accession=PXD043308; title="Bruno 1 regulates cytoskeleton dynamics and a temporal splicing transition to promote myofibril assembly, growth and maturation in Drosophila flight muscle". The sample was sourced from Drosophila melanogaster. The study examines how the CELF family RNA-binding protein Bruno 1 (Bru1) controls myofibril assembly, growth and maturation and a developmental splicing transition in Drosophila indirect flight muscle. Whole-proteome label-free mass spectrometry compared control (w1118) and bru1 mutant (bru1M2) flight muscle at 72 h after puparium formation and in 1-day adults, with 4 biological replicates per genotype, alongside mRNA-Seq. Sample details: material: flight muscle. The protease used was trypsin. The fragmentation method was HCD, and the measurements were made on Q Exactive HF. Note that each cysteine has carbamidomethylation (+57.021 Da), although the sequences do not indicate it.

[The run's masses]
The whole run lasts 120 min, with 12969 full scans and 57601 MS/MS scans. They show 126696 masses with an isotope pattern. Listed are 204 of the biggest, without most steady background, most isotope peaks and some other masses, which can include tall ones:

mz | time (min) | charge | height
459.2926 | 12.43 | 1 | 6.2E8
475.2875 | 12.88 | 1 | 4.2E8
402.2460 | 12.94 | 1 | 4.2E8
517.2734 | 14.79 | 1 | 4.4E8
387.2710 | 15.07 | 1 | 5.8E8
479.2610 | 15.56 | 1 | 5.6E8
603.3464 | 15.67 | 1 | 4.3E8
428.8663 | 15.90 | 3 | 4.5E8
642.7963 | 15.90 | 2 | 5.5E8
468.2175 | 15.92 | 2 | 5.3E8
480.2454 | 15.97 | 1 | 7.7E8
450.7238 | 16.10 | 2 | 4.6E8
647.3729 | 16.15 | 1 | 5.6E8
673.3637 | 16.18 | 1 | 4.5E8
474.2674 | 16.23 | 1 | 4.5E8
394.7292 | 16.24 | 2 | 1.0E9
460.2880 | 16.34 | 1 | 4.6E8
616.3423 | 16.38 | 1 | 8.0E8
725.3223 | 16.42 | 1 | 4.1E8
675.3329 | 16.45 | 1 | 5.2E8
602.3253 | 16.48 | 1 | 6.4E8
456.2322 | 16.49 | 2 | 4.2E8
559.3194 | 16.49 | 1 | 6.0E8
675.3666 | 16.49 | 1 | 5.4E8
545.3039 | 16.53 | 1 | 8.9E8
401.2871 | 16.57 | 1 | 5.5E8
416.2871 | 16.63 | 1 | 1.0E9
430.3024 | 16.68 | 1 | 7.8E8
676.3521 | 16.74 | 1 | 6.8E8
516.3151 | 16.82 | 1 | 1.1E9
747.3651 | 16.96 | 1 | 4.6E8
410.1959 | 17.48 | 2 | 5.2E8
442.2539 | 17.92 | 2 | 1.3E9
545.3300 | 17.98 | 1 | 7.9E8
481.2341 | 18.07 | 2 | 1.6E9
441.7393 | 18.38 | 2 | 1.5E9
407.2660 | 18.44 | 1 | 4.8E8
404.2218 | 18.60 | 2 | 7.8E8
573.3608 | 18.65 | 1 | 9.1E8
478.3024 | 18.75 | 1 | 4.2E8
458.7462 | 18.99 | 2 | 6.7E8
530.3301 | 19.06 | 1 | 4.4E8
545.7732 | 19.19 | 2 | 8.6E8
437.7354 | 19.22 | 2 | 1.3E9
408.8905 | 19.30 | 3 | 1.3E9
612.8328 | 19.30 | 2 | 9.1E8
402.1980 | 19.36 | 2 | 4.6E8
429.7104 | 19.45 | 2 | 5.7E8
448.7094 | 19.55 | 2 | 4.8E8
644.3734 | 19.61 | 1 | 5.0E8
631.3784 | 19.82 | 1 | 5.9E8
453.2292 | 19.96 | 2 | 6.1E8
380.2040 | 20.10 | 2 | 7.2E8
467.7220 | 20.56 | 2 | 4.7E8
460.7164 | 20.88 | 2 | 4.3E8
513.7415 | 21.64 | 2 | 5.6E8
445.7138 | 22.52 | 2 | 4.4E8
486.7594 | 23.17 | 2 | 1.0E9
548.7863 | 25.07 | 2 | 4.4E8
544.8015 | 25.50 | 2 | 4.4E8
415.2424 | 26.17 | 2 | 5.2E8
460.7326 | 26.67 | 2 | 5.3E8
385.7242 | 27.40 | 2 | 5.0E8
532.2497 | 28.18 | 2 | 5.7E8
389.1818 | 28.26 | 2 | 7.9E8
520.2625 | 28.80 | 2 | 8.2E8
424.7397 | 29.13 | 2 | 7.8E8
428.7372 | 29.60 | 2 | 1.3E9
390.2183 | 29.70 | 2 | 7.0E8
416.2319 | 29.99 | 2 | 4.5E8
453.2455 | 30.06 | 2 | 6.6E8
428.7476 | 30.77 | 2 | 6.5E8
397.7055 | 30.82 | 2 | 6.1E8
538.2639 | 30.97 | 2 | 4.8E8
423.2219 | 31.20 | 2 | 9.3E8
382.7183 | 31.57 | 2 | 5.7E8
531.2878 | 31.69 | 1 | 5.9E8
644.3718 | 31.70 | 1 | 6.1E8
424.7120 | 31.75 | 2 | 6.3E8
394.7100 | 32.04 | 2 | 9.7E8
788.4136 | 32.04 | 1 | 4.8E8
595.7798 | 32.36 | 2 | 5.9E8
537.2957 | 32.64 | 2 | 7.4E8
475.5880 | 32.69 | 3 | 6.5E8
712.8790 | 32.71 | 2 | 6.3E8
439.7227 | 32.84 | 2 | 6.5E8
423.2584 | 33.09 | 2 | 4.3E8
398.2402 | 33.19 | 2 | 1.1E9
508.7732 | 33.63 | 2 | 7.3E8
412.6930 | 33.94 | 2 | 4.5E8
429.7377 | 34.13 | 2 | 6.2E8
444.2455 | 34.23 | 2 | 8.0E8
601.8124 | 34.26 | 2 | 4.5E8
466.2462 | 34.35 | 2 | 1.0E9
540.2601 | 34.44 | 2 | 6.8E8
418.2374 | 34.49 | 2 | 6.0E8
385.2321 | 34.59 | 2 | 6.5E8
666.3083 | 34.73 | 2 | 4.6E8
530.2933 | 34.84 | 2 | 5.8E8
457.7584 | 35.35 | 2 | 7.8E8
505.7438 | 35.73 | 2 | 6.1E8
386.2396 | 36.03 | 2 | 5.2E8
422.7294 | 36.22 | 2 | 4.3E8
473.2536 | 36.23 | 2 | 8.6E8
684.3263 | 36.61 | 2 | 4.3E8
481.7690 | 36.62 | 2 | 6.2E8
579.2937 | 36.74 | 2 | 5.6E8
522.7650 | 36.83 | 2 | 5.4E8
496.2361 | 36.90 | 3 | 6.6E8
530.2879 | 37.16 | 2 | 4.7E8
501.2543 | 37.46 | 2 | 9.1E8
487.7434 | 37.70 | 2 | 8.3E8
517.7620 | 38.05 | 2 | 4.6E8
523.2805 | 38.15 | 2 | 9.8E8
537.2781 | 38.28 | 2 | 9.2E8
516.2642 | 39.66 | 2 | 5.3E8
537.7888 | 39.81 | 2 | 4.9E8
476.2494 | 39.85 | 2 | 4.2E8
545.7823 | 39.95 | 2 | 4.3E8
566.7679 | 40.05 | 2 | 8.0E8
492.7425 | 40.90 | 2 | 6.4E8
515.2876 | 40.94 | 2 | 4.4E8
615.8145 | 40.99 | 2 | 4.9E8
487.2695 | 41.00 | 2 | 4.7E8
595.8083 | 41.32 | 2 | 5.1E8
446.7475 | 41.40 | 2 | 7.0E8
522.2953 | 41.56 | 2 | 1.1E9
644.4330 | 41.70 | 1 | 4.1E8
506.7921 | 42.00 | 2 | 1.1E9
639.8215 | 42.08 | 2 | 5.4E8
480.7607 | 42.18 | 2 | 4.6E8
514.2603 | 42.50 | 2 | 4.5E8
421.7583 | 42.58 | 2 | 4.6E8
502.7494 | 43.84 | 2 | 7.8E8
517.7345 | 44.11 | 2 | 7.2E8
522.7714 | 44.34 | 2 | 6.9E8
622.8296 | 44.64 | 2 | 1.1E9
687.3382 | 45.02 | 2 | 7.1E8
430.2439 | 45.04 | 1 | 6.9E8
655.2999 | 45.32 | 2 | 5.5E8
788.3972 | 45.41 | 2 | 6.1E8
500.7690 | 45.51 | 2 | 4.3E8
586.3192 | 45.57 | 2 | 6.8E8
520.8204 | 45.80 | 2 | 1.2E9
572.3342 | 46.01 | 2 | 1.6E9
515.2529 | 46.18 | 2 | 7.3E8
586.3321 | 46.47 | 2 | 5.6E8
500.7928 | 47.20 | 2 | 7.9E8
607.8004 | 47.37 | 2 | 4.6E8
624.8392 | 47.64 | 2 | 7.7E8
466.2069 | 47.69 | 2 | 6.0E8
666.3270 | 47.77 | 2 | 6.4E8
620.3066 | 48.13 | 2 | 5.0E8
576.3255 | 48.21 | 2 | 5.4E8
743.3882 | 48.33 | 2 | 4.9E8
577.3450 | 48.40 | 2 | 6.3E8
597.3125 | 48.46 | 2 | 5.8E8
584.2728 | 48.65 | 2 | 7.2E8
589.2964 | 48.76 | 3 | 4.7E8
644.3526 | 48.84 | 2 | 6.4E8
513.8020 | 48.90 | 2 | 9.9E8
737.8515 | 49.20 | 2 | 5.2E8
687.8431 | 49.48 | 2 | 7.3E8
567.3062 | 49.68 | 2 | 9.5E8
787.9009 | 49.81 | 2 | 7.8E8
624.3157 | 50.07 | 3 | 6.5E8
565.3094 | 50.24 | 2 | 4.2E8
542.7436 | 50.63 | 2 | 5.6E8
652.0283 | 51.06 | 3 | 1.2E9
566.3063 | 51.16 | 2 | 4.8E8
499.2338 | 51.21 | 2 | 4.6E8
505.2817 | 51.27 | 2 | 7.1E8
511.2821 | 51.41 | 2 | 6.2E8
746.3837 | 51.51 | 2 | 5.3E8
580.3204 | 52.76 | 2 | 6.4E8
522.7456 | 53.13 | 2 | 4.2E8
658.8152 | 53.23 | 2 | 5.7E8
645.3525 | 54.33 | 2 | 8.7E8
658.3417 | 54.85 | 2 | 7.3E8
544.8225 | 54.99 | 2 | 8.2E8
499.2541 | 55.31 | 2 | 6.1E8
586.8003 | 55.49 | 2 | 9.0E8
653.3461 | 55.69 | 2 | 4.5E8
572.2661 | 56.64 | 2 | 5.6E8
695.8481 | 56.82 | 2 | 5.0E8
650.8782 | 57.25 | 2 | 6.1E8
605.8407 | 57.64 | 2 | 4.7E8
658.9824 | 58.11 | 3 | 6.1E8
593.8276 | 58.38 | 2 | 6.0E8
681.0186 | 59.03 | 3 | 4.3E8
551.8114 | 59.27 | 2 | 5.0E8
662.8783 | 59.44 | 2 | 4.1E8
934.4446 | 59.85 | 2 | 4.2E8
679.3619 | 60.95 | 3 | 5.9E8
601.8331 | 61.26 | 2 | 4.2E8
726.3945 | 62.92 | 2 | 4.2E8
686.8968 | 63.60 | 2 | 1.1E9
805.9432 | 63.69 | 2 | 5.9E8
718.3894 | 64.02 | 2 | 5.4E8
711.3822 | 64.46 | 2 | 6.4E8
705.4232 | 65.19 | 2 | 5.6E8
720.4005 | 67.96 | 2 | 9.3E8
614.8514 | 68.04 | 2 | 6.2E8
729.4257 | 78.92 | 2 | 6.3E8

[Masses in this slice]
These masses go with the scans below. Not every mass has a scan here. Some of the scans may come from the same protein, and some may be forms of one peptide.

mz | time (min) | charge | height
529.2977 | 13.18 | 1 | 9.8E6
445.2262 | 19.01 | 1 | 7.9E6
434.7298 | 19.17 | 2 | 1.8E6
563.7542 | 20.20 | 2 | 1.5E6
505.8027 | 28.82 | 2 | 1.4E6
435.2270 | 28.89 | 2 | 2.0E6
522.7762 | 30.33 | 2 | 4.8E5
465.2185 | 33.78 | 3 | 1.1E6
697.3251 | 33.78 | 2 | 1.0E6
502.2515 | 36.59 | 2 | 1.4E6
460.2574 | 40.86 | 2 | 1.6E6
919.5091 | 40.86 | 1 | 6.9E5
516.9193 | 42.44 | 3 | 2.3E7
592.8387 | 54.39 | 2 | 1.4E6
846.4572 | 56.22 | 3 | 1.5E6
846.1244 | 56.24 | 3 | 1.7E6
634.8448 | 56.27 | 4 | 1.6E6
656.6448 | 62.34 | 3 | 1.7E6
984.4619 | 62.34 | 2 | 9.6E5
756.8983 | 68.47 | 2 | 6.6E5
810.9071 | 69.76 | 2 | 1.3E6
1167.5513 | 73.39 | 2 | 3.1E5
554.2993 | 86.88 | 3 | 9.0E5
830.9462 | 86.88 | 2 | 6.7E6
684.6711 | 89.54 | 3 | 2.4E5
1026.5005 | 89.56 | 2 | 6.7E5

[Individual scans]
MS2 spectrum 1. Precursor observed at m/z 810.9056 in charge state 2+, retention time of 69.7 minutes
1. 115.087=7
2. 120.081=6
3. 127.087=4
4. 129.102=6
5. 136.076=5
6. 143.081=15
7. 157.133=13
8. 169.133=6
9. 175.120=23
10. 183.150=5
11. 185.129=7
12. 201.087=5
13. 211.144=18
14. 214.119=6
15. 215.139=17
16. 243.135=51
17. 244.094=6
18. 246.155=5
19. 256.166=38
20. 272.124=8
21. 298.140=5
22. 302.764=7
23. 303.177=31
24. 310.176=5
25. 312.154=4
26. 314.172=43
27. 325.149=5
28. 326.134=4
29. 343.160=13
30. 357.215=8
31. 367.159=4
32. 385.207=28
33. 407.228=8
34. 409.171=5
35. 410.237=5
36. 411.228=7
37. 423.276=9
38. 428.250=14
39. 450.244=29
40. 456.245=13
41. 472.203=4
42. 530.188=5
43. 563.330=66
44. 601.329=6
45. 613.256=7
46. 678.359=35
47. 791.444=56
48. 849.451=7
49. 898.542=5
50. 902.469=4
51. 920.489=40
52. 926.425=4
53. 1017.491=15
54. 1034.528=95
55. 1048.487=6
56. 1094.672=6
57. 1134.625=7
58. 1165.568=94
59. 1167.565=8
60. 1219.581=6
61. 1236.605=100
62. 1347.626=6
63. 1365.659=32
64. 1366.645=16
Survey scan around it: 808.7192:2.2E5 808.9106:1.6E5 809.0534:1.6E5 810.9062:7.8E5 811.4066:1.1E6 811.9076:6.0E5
Ion assignments: 1236.605 y11, 1034.528 y9, 1165.568 y10, 563.330 y5, 791.444 y7, 243.135 internal LE, 314.172 internal ALE, 920.489 y8, 256.166 b3, 678.359 y6, 1365.659 y12, 303.177 y3, 450.244 y4, 385.207 b4, 175.120 y1, 215.139 internal LE-CO, 143.081 b2, 1017.491 y9-NH3, 428.250 a5, 456.245 b5, 157.133 internal AL-CO, 357.215 a4, 115.087 a2, 185.129 internal AL, 1219.581 y11-NH3, 244.094 internal NE, 1347.626 y12-H2O, 120.081 immonium F, 246.155 y2, 201.087 internal EA, 902.469 y8-H2O, 926.425 b9-NH3, 472.203 internal NELD
Putative peptide: AALEAMNELDLFGAR, probability 0.99

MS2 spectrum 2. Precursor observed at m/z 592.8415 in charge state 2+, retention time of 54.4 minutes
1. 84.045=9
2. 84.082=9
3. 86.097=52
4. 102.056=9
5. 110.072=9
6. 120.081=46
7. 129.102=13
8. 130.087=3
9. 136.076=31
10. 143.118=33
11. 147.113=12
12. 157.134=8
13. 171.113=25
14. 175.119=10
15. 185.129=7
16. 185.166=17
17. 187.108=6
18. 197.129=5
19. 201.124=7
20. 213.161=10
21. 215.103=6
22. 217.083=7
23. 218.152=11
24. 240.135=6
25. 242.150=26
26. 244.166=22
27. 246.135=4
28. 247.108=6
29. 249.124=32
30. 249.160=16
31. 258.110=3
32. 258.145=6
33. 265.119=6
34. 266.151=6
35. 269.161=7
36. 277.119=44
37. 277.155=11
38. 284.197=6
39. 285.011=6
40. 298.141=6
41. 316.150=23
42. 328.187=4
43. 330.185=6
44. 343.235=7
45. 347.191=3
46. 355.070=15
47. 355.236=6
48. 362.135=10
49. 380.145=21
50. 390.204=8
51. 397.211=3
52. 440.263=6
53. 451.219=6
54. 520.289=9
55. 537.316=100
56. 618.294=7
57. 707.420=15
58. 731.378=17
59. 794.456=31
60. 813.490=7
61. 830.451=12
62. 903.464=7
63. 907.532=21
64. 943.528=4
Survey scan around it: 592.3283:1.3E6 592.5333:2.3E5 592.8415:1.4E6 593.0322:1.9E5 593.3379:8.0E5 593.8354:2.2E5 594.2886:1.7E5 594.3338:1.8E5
Ion assignments: 86.097 immonium L/I, 143.118 a2, 242.150 b3, 171.113 b2, 244.166 y2, 731.378 y6, 129.102 y1-H2O, 147.113 y1, 830.451 y7, 84.082 immonium K-NH3, 343.235 y3, 618.294 y5, 284.197 internal VAL, 355.236 b4, 943.528 y8, 328.187 internal VLD, 130.087 y1-NH3
Putative peptide: AVALVLDCVPK, probability 0.99

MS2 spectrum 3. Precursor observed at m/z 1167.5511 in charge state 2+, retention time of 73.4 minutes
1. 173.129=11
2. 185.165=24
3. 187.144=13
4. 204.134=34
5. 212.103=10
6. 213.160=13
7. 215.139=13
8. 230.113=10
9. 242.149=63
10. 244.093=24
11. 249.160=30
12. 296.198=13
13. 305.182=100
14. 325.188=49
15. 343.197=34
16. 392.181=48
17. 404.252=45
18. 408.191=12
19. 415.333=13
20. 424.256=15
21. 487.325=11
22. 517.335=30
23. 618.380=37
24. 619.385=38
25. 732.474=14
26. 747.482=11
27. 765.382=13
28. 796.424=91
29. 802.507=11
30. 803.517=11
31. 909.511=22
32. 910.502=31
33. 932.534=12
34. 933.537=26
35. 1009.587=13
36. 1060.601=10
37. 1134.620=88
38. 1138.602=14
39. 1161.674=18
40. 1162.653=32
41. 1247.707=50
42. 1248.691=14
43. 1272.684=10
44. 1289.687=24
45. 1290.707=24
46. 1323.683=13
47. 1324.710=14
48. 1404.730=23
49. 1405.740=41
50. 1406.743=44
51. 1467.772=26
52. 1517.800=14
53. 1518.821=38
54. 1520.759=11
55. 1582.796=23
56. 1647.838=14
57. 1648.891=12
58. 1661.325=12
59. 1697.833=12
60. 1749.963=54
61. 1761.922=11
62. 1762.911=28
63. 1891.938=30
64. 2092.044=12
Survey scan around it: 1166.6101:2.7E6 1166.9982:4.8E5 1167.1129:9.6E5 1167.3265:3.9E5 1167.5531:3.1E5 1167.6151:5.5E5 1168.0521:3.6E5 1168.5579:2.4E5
Ion assignments: 1134.620 y10, 1247.707 y11, 392.181 b3, 249.160 a2, 1467.772 y13, 933.537 y8, 1582.796 y14, 487.325 y4, 747.482 y6
Putative peptide: IYDMDNDGYISNGELFQVLK, probability 0.90

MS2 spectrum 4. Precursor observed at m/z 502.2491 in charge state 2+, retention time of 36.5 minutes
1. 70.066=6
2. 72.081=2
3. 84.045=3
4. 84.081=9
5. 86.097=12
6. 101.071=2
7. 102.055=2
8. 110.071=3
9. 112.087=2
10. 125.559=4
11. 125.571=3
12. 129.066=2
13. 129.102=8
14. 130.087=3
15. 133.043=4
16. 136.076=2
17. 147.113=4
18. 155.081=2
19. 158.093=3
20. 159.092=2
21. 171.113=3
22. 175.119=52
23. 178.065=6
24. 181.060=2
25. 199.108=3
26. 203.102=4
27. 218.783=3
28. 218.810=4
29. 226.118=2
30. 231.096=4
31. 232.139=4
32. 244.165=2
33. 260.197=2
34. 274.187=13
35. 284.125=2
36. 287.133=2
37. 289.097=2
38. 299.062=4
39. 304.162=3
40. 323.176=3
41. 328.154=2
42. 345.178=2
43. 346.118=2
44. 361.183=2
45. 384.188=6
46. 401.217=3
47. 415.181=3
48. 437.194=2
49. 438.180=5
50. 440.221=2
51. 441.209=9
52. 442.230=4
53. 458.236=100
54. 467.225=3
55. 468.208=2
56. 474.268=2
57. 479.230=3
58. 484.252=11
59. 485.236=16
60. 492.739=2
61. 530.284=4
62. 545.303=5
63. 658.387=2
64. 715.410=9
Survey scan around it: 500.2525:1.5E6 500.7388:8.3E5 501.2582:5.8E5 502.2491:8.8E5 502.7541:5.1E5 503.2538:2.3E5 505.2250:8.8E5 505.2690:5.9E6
Ion assignments: 175.119 y1, 86.097 immonium L/I, 715.410 y7, 545.303 y5, 133.043 a1, 232.139 y2, 84.045 immonium E-H2O, 158.093 y1-NH3, 346.118 b3, 289.097 b2, 112.087 immonium R-NH3, 101.071 immonium Q, 474.268 y4, 102.055 immonium E, 361.183 y3, 658.387 y6
Putative peptide: CQGLAIEGR, probability 0.90

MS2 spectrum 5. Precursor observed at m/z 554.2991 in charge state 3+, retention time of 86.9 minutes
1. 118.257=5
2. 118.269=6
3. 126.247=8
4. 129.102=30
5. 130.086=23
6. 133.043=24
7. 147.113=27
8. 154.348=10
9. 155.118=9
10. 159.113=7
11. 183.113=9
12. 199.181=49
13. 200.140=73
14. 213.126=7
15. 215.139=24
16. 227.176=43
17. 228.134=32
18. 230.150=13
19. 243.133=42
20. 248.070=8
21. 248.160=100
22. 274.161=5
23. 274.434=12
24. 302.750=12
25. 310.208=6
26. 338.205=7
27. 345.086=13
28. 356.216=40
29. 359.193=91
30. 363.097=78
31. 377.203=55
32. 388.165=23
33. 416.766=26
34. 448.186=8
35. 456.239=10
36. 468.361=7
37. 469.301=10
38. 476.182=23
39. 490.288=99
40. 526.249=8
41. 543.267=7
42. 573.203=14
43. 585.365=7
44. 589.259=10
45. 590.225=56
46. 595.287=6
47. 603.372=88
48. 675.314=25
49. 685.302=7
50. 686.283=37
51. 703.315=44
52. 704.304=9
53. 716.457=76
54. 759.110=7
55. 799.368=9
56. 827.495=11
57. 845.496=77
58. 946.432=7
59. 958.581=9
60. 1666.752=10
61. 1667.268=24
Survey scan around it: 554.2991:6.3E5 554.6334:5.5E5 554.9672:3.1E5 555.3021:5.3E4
Ion assignments: 248.160 y2, 490.288 y4, 359.193 y3-H2O, 603.372 y5, 363.097 internal CSD, 845.496 y7, 716.457 y6, 200.140 a2, 590.225 b5, 377.203 y3, 199.181 internal LL-CO, 703.315 b6, 227.176 internal LL, 243.133 internal LE, 356.216 internal LLE, 686.283 b6-NH3, 228.134 b2, 129.102 y1-H2O, 147.113 y1, 675.314 a6, 133.043 immonium C(cam), 215.139 internal LE-CO, 388.165 b3, 476.182 internal ICSD, 130.086 y1-NH3, 573.203 b5-NH3, 230.150 y2-H2O, 345.086 internal CSD-H2O, 827.495 y7-H2O, 469.301 internal LLEL, 958.581 y8, 799.368 b7-NH3, 248.070 internal CS, 585.365 y5-H2O, 338.205 internal LLE-H2O, 685.302 b6-H2O
Putative peptide: NICSDLLELLIETK, probability 0.99

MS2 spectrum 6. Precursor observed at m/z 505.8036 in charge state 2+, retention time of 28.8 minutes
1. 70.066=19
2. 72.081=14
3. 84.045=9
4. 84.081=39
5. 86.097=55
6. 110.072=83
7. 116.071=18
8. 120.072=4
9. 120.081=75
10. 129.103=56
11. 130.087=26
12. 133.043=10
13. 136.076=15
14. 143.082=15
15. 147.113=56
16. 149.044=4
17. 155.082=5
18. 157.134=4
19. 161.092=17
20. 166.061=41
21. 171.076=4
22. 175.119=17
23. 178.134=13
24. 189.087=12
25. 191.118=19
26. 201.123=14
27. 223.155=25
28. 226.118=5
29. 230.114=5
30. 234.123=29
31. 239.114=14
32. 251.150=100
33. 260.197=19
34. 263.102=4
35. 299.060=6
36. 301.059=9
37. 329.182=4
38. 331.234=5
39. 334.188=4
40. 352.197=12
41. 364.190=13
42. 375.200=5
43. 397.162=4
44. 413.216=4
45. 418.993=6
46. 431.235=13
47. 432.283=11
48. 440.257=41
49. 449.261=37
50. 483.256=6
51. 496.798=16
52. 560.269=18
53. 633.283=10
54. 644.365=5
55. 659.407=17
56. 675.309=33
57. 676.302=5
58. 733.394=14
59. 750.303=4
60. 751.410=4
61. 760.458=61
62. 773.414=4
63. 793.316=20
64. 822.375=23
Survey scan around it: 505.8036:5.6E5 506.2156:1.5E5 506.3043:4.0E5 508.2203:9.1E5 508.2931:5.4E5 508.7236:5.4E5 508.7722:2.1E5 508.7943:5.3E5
Ion assignments: 251.150 b2, 110.072 immonium H, 760.458 y7, 129.103 y1-H2O, 147.113 y1, 86.097 immonium L/I, 440.257 y8-H2O^2, 84.081 immonium K-NH3, 449.261 y8^2, 130.087 y1-NH3, 223.155 a2, 260.197 y2, 659.407 y6, 496.798 precursor-H2O^2, 72.081 immonium V, 239.114 internal HT, 201.123 internal TV, 733.394 b7-H2O, 352.197 b3, 432.283 y4, 84.045 immonium Q-NH3, 331.234 y3, 230.114 internal QT, 751.410 b7, 334.188 b3-H2O, 329.182 internal TVQ
Putative peptide: LHTVQTALK, probability 0.99

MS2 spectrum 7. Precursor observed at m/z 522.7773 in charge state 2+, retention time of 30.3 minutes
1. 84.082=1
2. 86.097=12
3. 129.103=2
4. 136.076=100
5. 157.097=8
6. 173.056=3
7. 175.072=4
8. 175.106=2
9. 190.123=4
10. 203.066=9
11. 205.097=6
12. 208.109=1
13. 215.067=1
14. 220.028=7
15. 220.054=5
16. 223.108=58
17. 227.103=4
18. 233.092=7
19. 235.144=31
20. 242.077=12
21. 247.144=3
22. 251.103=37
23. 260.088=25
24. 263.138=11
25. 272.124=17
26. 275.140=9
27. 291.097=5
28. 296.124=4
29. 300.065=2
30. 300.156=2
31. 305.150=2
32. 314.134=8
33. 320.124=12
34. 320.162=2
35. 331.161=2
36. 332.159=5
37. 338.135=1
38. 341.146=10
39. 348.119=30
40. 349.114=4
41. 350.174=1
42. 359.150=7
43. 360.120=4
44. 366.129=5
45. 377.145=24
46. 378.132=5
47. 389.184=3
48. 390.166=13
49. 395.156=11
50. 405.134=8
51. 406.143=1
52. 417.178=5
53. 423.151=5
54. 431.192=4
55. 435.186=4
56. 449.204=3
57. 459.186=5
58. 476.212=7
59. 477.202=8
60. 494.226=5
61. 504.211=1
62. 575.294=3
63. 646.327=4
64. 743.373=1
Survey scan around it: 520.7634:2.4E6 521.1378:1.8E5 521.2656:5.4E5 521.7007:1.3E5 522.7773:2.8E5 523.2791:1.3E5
Ion assignments: 86.097 immonium L/I, 646.327 y7, 575.294 y6, 300.156 b3
Putative peptide: ADLVASGNAAR, probability 0.90

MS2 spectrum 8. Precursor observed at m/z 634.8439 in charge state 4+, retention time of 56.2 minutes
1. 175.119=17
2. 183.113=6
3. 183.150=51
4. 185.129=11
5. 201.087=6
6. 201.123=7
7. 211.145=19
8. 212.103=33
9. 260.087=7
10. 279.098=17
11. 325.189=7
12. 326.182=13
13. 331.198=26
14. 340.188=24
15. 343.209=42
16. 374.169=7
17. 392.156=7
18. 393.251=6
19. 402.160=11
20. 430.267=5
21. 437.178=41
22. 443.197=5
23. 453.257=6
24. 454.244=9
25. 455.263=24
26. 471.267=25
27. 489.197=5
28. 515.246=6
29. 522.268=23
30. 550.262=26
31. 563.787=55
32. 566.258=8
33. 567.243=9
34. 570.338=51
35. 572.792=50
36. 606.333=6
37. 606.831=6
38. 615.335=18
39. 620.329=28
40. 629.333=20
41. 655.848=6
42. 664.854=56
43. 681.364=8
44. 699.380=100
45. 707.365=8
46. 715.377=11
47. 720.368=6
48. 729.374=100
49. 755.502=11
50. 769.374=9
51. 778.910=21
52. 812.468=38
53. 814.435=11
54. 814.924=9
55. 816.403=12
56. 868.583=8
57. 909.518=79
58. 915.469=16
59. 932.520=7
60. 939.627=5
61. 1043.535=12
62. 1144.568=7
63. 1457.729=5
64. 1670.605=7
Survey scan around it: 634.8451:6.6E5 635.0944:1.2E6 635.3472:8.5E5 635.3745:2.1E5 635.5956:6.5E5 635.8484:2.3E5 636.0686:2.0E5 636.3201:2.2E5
Ion assignments: 729.374 b13^2, 699.380 y6, 909.518 y8, 664.854 b12^2, 563.787 b10-H2O^2, 183.150 internal PI-CO, 570.338 y5, 572.792 b10^2, 343.209 y3, 812.468 y7, 620.329 b11-H2O^2, 471.267 y4, 455.263 y8^2, 340.188 internal PIE, 522.268 b9^2, 778.910 b14^2, 629.333 b11^2, 211.145 internal PI, 175.119 y1, 915.469 b8, 326.182 y3-NH3, 816.403 b7, 1043.535 b9, 814.435 b15^2, 185.129 b2, 454.244 y4-NH3, 681.364 y6-H2O, 566.258 b5, 325.189 internal VQP, 1144.568 b10, 720.368 b13-H2O^2, 453.257 y4-H2O, 655.848 b12-H2O^2, 201.087 internal AE, 1457.729 b13
Putative peptide: LAEHDLHVQTIAEVAPIEVQPAR, probability 0.99

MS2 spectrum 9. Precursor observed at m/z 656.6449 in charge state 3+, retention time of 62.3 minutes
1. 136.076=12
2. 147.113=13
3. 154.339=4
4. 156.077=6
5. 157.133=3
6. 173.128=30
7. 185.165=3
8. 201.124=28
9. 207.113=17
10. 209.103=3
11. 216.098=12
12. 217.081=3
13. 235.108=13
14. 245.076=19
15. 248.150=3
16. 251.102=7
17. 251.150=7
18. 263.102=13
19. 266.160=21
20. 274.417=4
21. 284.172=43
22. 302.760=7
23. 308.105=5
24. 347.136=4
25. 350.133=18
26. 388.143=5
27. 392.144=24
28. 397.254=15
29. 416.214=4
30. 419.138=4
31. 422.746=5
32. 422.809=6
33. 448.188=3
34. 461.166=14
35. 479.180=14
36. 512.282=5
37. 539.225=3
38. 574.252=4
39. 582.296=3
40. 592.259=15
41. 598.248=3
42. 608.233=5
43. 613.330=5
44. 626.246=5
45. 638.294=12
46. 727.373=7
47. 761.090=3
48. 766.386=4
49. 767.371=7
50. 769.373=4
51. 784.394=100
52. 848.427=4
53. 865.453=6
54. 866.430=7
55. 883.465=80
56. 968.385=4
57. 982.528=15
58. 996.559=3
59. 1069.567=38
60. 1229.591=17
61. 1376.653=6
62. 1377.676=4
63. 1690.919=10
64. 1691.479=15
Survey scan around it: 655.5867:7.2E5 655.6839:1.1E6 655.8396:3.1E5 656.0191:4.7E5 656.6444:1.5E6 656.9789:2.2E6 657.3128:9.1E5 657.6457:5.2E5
Ion assignments: 784.394 y7, 883.465 y8, 284.172 y2, 1069.567 y10, 173.128 a2, 201.124 b2, 392.144 internal FDE, 266.160 y2-H2O, 245.076 internal DE, 350.133 internal SFD, 1229.591 y11, 207.113 internal SF-CO, 397.254 y3, 592.259 b5, 982.528 y9, 479.180 internal SFDE, 147.113 y1, 235.108 internal SF, 263.102 internal FD, 216.098 internal NT, 727.373 y6, 767.371 y7-NH3, 866.430 y8-NH3, 251.150 internal IH, 865.453 y8-H2O, 1376.653 y12, 512.282 y4, 613.330 y5, 308.105 internal FC, 388.143 internal GNTD, 574.252 b5-H2O, 347.136 internal CSV, 766.386 y7-H2O, 968.385 b8-H2O, 217.081 internal TD
Putative peptide: ISFDEFCSVVGNTDIHK, probability 0.99

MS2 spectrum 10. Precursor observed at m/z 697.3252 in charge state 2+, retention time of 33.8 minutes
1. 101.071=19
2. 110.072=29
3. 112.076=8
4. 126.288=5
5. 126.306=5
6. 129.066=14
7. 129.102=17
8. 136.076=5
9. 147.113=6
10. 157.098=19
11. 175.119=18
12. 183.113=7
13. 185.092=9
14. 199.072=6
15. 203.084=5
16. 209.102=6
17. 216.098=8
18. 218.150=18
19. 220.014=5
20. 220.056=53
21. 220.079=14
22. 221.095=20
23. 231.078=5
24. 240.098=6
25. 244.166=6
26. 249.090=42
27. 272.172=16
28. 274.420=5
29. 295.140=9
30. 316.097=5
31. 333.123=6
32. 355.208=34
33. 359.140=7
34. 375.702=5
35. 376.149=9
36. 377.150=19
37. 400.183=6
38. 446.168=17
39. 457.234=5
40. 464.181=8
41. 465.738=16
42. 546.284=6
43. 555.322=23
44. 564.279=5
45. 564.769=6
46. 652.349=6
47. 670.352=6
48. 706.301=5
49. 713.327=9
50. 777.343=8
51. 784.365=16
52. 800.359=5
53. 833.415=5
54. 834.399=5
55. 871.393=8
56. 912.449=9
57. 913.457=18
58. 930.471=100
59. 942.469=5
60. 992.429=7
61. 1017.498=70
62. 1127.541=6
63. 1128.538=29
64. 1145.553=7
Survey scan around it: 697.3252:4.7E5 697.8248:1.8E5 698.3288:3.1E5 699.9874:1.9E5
Ion assignments: 930.471 y8, 1017.498 y9, 249.090 b2, 355.208 y3, 1128.538 y10-NH3, 110.072 immonium H, 555.322 y5, 221.095 a2, 377.150 b3, 101.071 immonium Q, 218.150 y2, 446.168 b4-H2O, 129.102 y1-H2O, 465.738 y8^2, 713.327 internal PYDSLH, 376.149 internal PYD, 912.449 y8-H2O, 185.092 b2-CH4SO, 464.181 b4, 216.098 internal QS, 1145.553 y10, 359.140 b3-H2O, 670.352 y6, 209.102 internal HA, 1127.541 y10-H2O, 147.113 y1, 564.769 y10-NH3^2, 400.183 b4-CH4SO, 564.279 y10-H2O^2, 136.076 immonium Y, 833.415 y7, 231.078 b2-H2O
Putative peptide: M(ox)TQSPYDSLHAK, probability 0.99

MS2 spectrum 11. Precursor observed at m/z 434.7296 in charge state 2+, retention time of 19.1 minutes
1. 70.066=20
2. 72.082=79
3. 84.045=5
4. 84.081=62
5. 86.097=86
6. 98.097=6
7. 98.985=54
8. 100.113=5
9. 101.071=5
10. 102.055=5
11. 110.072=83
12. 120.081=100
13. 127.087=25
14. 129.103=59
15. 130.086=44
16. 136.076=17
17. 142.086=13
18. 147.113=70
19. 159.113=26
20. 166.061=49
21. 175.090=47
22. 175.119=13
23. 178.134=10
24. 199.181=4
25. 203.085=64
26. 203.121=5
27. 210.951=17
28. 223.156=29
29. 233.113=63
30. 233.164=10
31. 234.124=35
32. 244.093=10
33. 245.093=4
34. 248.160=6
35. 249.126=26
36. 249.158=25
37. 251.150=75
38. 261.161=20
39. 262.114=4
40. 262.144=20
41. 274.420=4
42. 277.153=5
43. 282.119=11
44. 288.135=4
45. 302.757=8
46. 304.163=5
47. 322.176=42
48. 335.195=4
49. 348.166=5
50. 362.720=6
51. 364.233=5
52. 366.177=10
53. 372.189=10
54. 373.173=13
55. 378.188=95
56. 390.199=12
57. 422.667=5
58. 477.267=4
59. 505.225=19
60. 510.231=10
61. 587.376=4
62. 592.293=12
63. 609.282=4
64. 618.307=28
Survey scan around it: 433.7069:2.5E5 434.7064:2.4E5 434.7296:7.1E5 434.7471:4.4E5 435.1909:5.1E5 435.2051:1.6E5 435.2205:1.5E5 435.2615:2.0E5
Ion assignments: 378.188 y6^2, 86.097 immonium L/I, 110.072 immonium H, 251.150 b2, 147.113 y1, 84.081 immonium K-NH3, 129.103 y1-H2O, 130.086 y1-NH3, 223.156 a2, 618.307 y5, 262.144 y2, 505.225 y4, 373.173 y3-NH3, 390.199 y3, 366.177 internal HLD, 372.189 y3-H2O, 84.045 immonium Q-NH3, 101.071 immonium Q, 364.233 b3, 304.163 b5^2
Putative peptide: IHLDQDK, probability 0.99

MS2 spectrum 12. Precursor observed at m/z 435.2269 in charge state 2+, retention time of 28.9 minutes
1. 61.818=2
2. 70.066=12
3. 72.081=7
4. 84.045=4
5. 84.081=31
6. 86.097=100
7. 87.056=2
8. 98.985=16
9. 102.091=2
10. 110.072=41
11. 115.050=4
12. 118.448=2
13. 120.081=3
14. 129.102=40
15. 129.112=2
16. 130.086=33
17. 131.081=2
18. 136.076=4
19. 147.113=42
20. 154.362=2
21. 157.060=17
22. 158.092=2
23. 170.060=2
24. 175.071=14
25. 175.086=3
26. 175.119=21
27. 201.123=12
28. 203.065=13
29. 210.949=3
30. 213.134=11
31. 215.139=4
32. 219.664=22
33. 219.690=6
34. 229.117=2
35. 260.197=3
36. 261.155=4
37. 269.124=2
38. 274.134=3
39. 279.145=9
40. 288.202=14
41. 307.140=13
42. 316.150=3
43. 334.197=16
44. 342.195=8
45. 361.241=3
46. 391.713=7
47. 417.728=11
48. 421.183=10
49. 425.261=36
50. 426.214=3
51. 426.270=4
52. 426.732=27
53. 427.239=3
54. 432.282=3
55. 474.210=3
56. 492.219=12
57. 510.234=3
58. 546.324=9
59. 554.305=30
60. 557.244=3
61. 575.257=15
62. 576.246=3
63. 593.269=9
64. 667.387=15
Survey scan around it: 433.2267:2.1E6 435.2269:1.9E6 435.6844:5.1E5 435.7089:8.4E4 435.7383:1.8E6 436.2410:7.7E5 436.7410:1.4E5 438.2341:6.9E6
Ion assignments: 86.097 immonium L/I, 110.072 immonium H, 425.261 y3, 554.305 y4, 175.119 y1, 334.197 y5^2, 667.387 y5, 288.202 y2, 175.071 a2, 203.065 b2, 201.123 internal DL-CO, 391.713 y6^2, 84.045 immonium E-H2O, 316.150 b3, 129.112 immonium R, 158.092 y1-NH3, 229.117 internal DL
Putative peptide: SDLEHLR, probability 0.99

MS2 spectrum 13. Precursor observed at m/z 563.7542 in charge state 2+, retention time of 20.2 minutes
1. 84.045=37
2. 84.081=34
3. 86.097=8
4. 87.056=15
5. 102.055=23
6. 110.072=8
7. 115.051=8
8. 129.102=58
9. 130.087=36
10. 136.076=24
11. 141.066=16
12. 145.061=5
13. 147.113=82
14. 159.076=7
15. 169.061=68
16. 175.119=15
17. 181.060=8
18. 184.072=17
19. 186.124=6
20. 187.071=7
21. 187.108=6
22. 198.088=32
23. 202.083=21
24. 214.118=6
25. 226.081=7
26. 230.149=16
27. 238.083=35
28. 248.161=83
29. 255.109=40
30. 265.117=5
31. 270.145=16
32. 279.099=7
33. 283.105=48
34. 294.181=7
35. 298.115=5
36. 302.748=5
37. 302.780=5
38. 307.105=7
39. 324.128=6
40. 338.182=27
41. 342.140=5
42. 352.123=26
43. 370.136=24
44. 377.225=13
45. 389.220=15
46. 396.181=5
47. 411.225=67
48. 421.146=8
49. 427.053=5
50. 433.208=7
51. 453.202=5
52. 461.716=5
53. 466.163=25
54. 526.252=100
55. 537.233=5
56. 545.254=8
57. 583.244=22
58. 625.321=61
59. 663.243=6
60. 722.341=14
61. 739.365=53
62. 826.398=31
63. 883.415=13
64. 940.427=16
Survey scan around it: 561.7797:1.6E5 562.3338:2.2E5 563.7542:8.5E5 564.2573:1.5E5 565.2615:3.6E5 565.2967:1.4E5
Ion assignments: 526.252 y4, 248.161 y2, 147.113 y1, 169.061 b2-H2O, 411.225 y3, 625.321 y5, 129.102 y1-H2O, 739.365 y6, 283.105 b4-H2O, 84.045 immonium E-H2O, 130.087 y1-NH3, 84.081 immonium K-NH3, 826.398 y7, 136.076 immonium Y, 370.136 b5-H2O, 102.055 a1, 583.244 b7-H2O, 202.083 internal SN, 184.072 internal SN-H2O, 230.149 y2-H2O, 87.056 immonium N, 722.341 y6-NH3, 883.415 y8, 115.051 internal GG, 187.071 b2, 159.076 a2, 279.099 internal DY, 433.208 y8-H2O^2, 226.081 b3-H2O, 186.124 internal NV-CO, 214.118 internal NV, 145.061 internal GS, 461.716 y9-H2O^2, 265.117 internal YT
Putative peptide: EGGGSNVDYTK, probability 0.99

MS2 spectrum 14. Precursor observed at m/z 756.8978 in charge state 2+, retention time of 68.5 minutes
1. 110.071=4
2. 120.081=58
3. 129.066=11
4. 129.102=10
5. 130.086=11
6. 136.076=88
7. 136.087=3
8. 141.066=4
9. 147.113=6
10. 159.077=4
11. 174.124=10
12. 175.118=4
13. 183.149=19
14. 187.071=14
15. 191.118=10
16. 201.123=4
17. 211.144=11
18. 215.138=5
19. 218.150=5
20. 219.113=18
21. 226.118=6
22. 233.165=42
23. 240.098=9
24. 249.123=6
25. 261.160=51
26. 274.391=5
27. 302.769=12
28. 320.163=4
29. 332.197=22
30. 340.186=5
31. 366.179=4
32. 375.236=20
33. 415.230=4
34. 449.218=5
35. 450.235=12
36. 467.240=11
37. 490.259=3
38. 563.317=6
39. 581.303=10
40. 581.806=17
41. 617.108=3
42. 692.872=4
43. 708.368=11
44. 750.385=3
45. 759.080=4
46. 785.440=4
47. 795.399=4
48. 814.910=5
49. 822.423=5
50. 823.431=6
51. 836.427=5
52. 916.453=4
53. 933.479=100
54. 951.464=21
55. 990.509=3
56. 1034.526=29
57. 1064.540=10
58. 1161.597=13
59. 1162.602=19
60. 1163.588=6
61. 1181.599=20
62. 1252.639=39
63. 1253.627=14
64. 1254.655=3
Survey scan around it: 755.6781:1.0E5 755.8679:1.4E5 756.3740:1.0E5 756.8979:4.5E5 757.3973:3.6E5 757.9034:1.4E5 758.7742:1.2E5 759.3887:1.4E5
Ion assignments: 933.479 y8, 120.081 immonium F, 261.160 b2, 233.165 a2, 1252.639 y11, 1034.526 y9, 332.197 b3, 1181.599 y10, 375.236 y3, 219.113 internal FA, 467.240 y8^2, 708.368 y6, 191.118 internal FA-CO, 1163.588 y10-H2O, 226.118 internal PQ, 249.123 internal FT, 836.427 y7, 175.118 y1, 916.453 y8-NH3, 320.163 internal AFT, 201.123 internal LS, 366.179 internal FAF, 490.259 y4
Putative peptide: IFAFTPQFADLSR, probability 0.99
Probable co-eluting peptide: GEYPLECVLTMAK (2+, m/z 755.87): 147.113 y1, 187.071 b2, 218.150 y2, 450.235 y4, 822.423 y7, 951.464 y8, 1161.597 y10

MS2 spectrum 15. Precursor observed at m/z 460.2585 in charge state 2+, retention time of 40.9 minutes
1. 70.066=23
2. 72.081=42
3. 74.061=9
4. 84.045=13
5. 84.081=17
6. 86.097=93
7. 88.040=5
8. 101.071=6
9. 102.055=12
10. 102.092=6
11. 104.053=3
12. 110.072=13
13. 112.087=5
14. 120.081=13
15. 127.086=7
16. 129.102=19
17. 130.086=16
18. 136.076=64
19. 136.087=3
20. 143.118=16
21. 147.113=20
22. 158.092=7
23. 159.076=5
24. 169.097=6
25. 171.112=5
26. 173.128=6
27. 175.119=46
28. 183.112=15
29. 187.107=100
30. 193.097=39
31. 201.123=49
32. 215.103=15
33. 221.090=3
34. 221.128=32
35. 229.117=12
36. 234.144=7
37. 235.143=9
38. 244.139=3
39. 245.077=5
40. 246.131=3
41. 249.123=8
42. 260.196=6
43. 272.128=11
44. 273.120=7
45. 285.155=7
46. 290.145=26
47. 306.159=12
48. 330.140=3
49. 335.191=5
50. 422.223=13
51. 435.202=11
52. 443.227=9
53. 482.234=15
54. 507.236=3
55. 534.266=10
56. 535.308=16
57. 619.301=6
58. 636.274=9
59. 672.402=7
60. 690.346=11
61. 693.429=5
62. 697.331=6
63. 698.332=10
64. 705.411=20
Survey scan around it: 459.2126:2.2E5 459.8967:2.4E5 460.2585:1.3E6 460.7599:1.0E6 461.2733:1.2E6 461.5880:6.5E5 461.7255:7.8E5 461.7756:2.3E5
Ion assignments: 187.107 a2, 86.097 immonium L/I, 72.081 immonium V, 705.411 y7, 147.113 y1, 129.102 y1-H2O, 84.081 immonium K-NH3, 535.308 y5, 130.086 y1-NH3, 215.103 b2, 422.223 y4, 272.128 b3, 74.061 immonium T, 234.144 y2, 88.040 a1, 335.191 y3
Putative peptide: DVGILSTSK, probability 0.99

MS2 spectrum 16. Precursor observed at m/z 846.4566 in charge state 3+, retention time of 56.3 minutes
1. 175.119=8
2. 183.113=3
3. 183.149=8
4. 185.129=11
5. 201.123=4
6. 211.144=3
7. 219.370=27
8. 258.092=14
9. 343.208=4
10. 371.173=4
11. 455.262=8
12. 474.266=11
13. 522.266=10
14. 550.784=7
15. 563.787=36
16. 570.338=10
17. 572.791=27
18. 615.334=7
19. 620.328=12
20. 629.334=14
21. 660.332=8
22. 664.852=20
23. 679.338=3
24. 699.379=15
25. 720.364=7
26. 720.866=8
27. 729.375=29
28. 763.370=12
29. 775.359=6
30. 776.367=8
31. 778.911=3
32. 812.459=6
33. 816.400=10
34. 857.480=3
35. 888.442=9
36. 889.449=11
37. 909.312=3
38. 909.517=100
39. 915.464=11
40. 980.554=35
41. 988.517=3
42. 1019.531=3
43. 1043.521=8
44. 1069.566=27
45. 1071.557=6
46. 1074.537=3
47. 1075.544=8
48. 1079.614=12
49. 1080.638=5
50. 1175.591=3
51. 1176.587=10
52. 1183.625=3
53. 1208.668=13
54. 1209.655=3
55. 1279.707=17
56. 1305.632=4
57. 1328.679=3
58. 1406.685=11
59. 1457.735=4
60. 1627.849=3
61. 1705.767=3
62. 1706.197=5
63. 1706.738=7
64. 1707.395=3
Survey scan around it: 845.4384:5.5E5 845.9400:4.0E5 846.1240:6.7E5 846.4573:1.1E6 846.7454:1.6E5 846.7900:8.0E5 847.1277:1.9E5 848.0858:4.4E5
Ion assignments: 909.517 y8, 563.787 b10-H2O^2, 980.554 y9, 729.375 b13^2, 572.791 b10^2, 664.852 b12^2, 1279.707 y12, 699.379 y6, 629.334 b11^2, 1208.668 y11, 620.328 b11-H2O^2, 1079.614 y10, 185.129 b2, 915.464 b8, 522.266 b9^2, 816.400 b7, 570.338 y5, 455.262 y8^2, 720.866 b13-NH3^2, 175.119 y1, 183.149 internal PI-CO, 1043.521 b9, 720.364 b13-H2O^2, 812.459 y7, 1457.735 b13, 343.208 y3, 778.911 b14^2, 1328.679 b12, 679.338 b6, 1627.849 b15, 211.144 internal PI
Putative peptide: LAEHDLHVQTIAEVAPIEVQPAR as its M+1 isotope, probability 0.99

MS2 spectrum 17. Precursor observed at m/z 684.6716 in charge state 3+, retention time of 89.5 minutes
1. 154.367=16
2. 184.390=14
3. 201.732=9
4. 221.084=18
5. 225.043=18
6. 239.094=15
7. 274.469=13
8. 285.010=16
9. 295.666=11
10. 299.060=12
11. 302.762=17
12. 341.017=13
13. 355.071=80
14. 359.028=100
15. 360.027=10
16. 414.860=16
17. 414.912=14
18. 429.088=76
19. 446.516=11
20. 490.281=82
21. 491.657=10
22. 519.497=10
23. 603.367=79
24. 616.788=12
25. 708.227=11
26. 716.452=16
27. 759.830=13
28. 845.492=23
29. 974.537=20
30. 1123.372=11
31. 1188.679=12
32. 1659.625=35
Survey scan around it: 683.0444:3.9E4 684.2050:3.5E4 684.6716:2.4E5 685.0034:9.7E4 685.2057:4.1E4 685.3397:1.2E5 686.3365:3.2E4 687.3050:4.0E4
Ion assignments: 490.281 y4, 603.367 y5, 845.492 y7, 974.537 y8, 716.452 y6
Putative peptide: AETNFADTEVEELIAMLR, probability 0.90

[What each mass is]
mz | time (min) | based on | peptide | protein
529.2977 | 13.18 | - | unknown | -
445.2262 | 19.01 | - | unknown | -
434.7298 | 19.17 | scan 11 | IHLDQDK | CG7766
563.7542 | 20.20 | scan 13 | EGGGSNVDYTK | bel
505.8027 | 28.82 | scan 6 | LHTVQTALK | RE74585p (Q9VN39)
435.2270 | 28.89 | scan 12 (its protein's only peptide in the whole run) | SDLEHLR | Uncharacterized protein, isoform C (A0A0B4KGY8) (rests on one peptide)
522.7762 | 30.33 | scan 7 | ADLVASGNAAR | RE74585p (Q9VN39)
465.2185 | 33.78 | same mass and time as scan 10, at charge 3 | M(ox)TQSPYDSLHAK | CG7766
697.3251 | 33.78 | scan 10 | M(ox)TQSPYDSLHAK | CG7766
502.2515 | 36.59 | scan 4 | CQGLAIEGR | CG7766
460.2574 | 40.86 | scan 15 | DVGILSTSK | CG7766
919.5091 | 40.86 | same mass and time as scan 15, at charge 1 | DVGILSTSK | CG7766
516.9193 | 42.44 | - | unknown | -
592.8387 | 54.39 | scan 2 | AVALVLDCVPK | CG7766
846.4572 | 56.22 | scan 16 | LAEHDLHVQTIAEVAPIEVQPAR as its M+1 isotope | CG7766
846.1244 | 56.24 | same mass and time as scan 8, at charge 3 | LAEHDLHVQTIAEVAPIEVQPAR | CG7766
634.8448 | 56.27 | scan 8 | LAEHDLHVQTIAEVAPIEVQPAR | CG7766
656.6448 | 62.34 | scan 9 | ISFDEFCSVVGNTDIHK | CanB2 (or a close relative)
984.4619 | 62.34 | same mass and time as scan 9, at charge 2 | ISFDEFCSVVGNTDIHK | CanB2 (or a close relative)
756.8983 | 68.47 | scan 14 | IFAFTPQFADLSR | CG7766
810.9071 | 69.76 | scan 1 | AALEAMNELDLFGAR | CG7766
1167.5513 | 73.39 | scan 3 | IYDMDNDGYISNGELFQVLK | CanB2 (or a close relative)
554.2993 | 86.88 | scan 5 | NICSDLLELLIETK | bel
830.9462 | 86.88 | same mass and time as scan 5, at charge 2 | NICSDLLELLIETK | bel
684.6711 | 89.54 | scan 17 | AETNFADTEVEELIAMLR | CG7766
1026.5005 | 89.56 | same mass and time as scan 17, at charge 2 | AETNFADTEVEELIAMLR | CG7766

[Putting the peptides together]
- Scans 1, 2, 4, 8, 10, 11, 14, 15, 16 and 17: 9 peptides of Probable phosphorylase b kinase regulatory subunit alpha (CG7766, Q9W391). These scans cover residues 104-115, 207-221, 455-477, 501-509, 517-529, 569-575, 776-793, 1085-1093 and 1228-1238 of its 1247 residues.
- Scans 3 and 9: 2 peptides of Calcineurin subunit B type 2 (CanB2, Q24214). These scans cover residues 98-117 and 148-164 of its 170 residues. Each could also come from a close relative.
- Scans 5 and 13: 2 peptides of ATP-dependent RNA helicase bel (bel, Q9VHP0). These scans cover residues 243-253 and 669-682 of its 798 residues.
- Scans 6 and 7: 2 peptides of RE74585p (Dmel\CG9775, Q9VN39). These scans cover residues 59-67 and 113-123 of its 421 residues.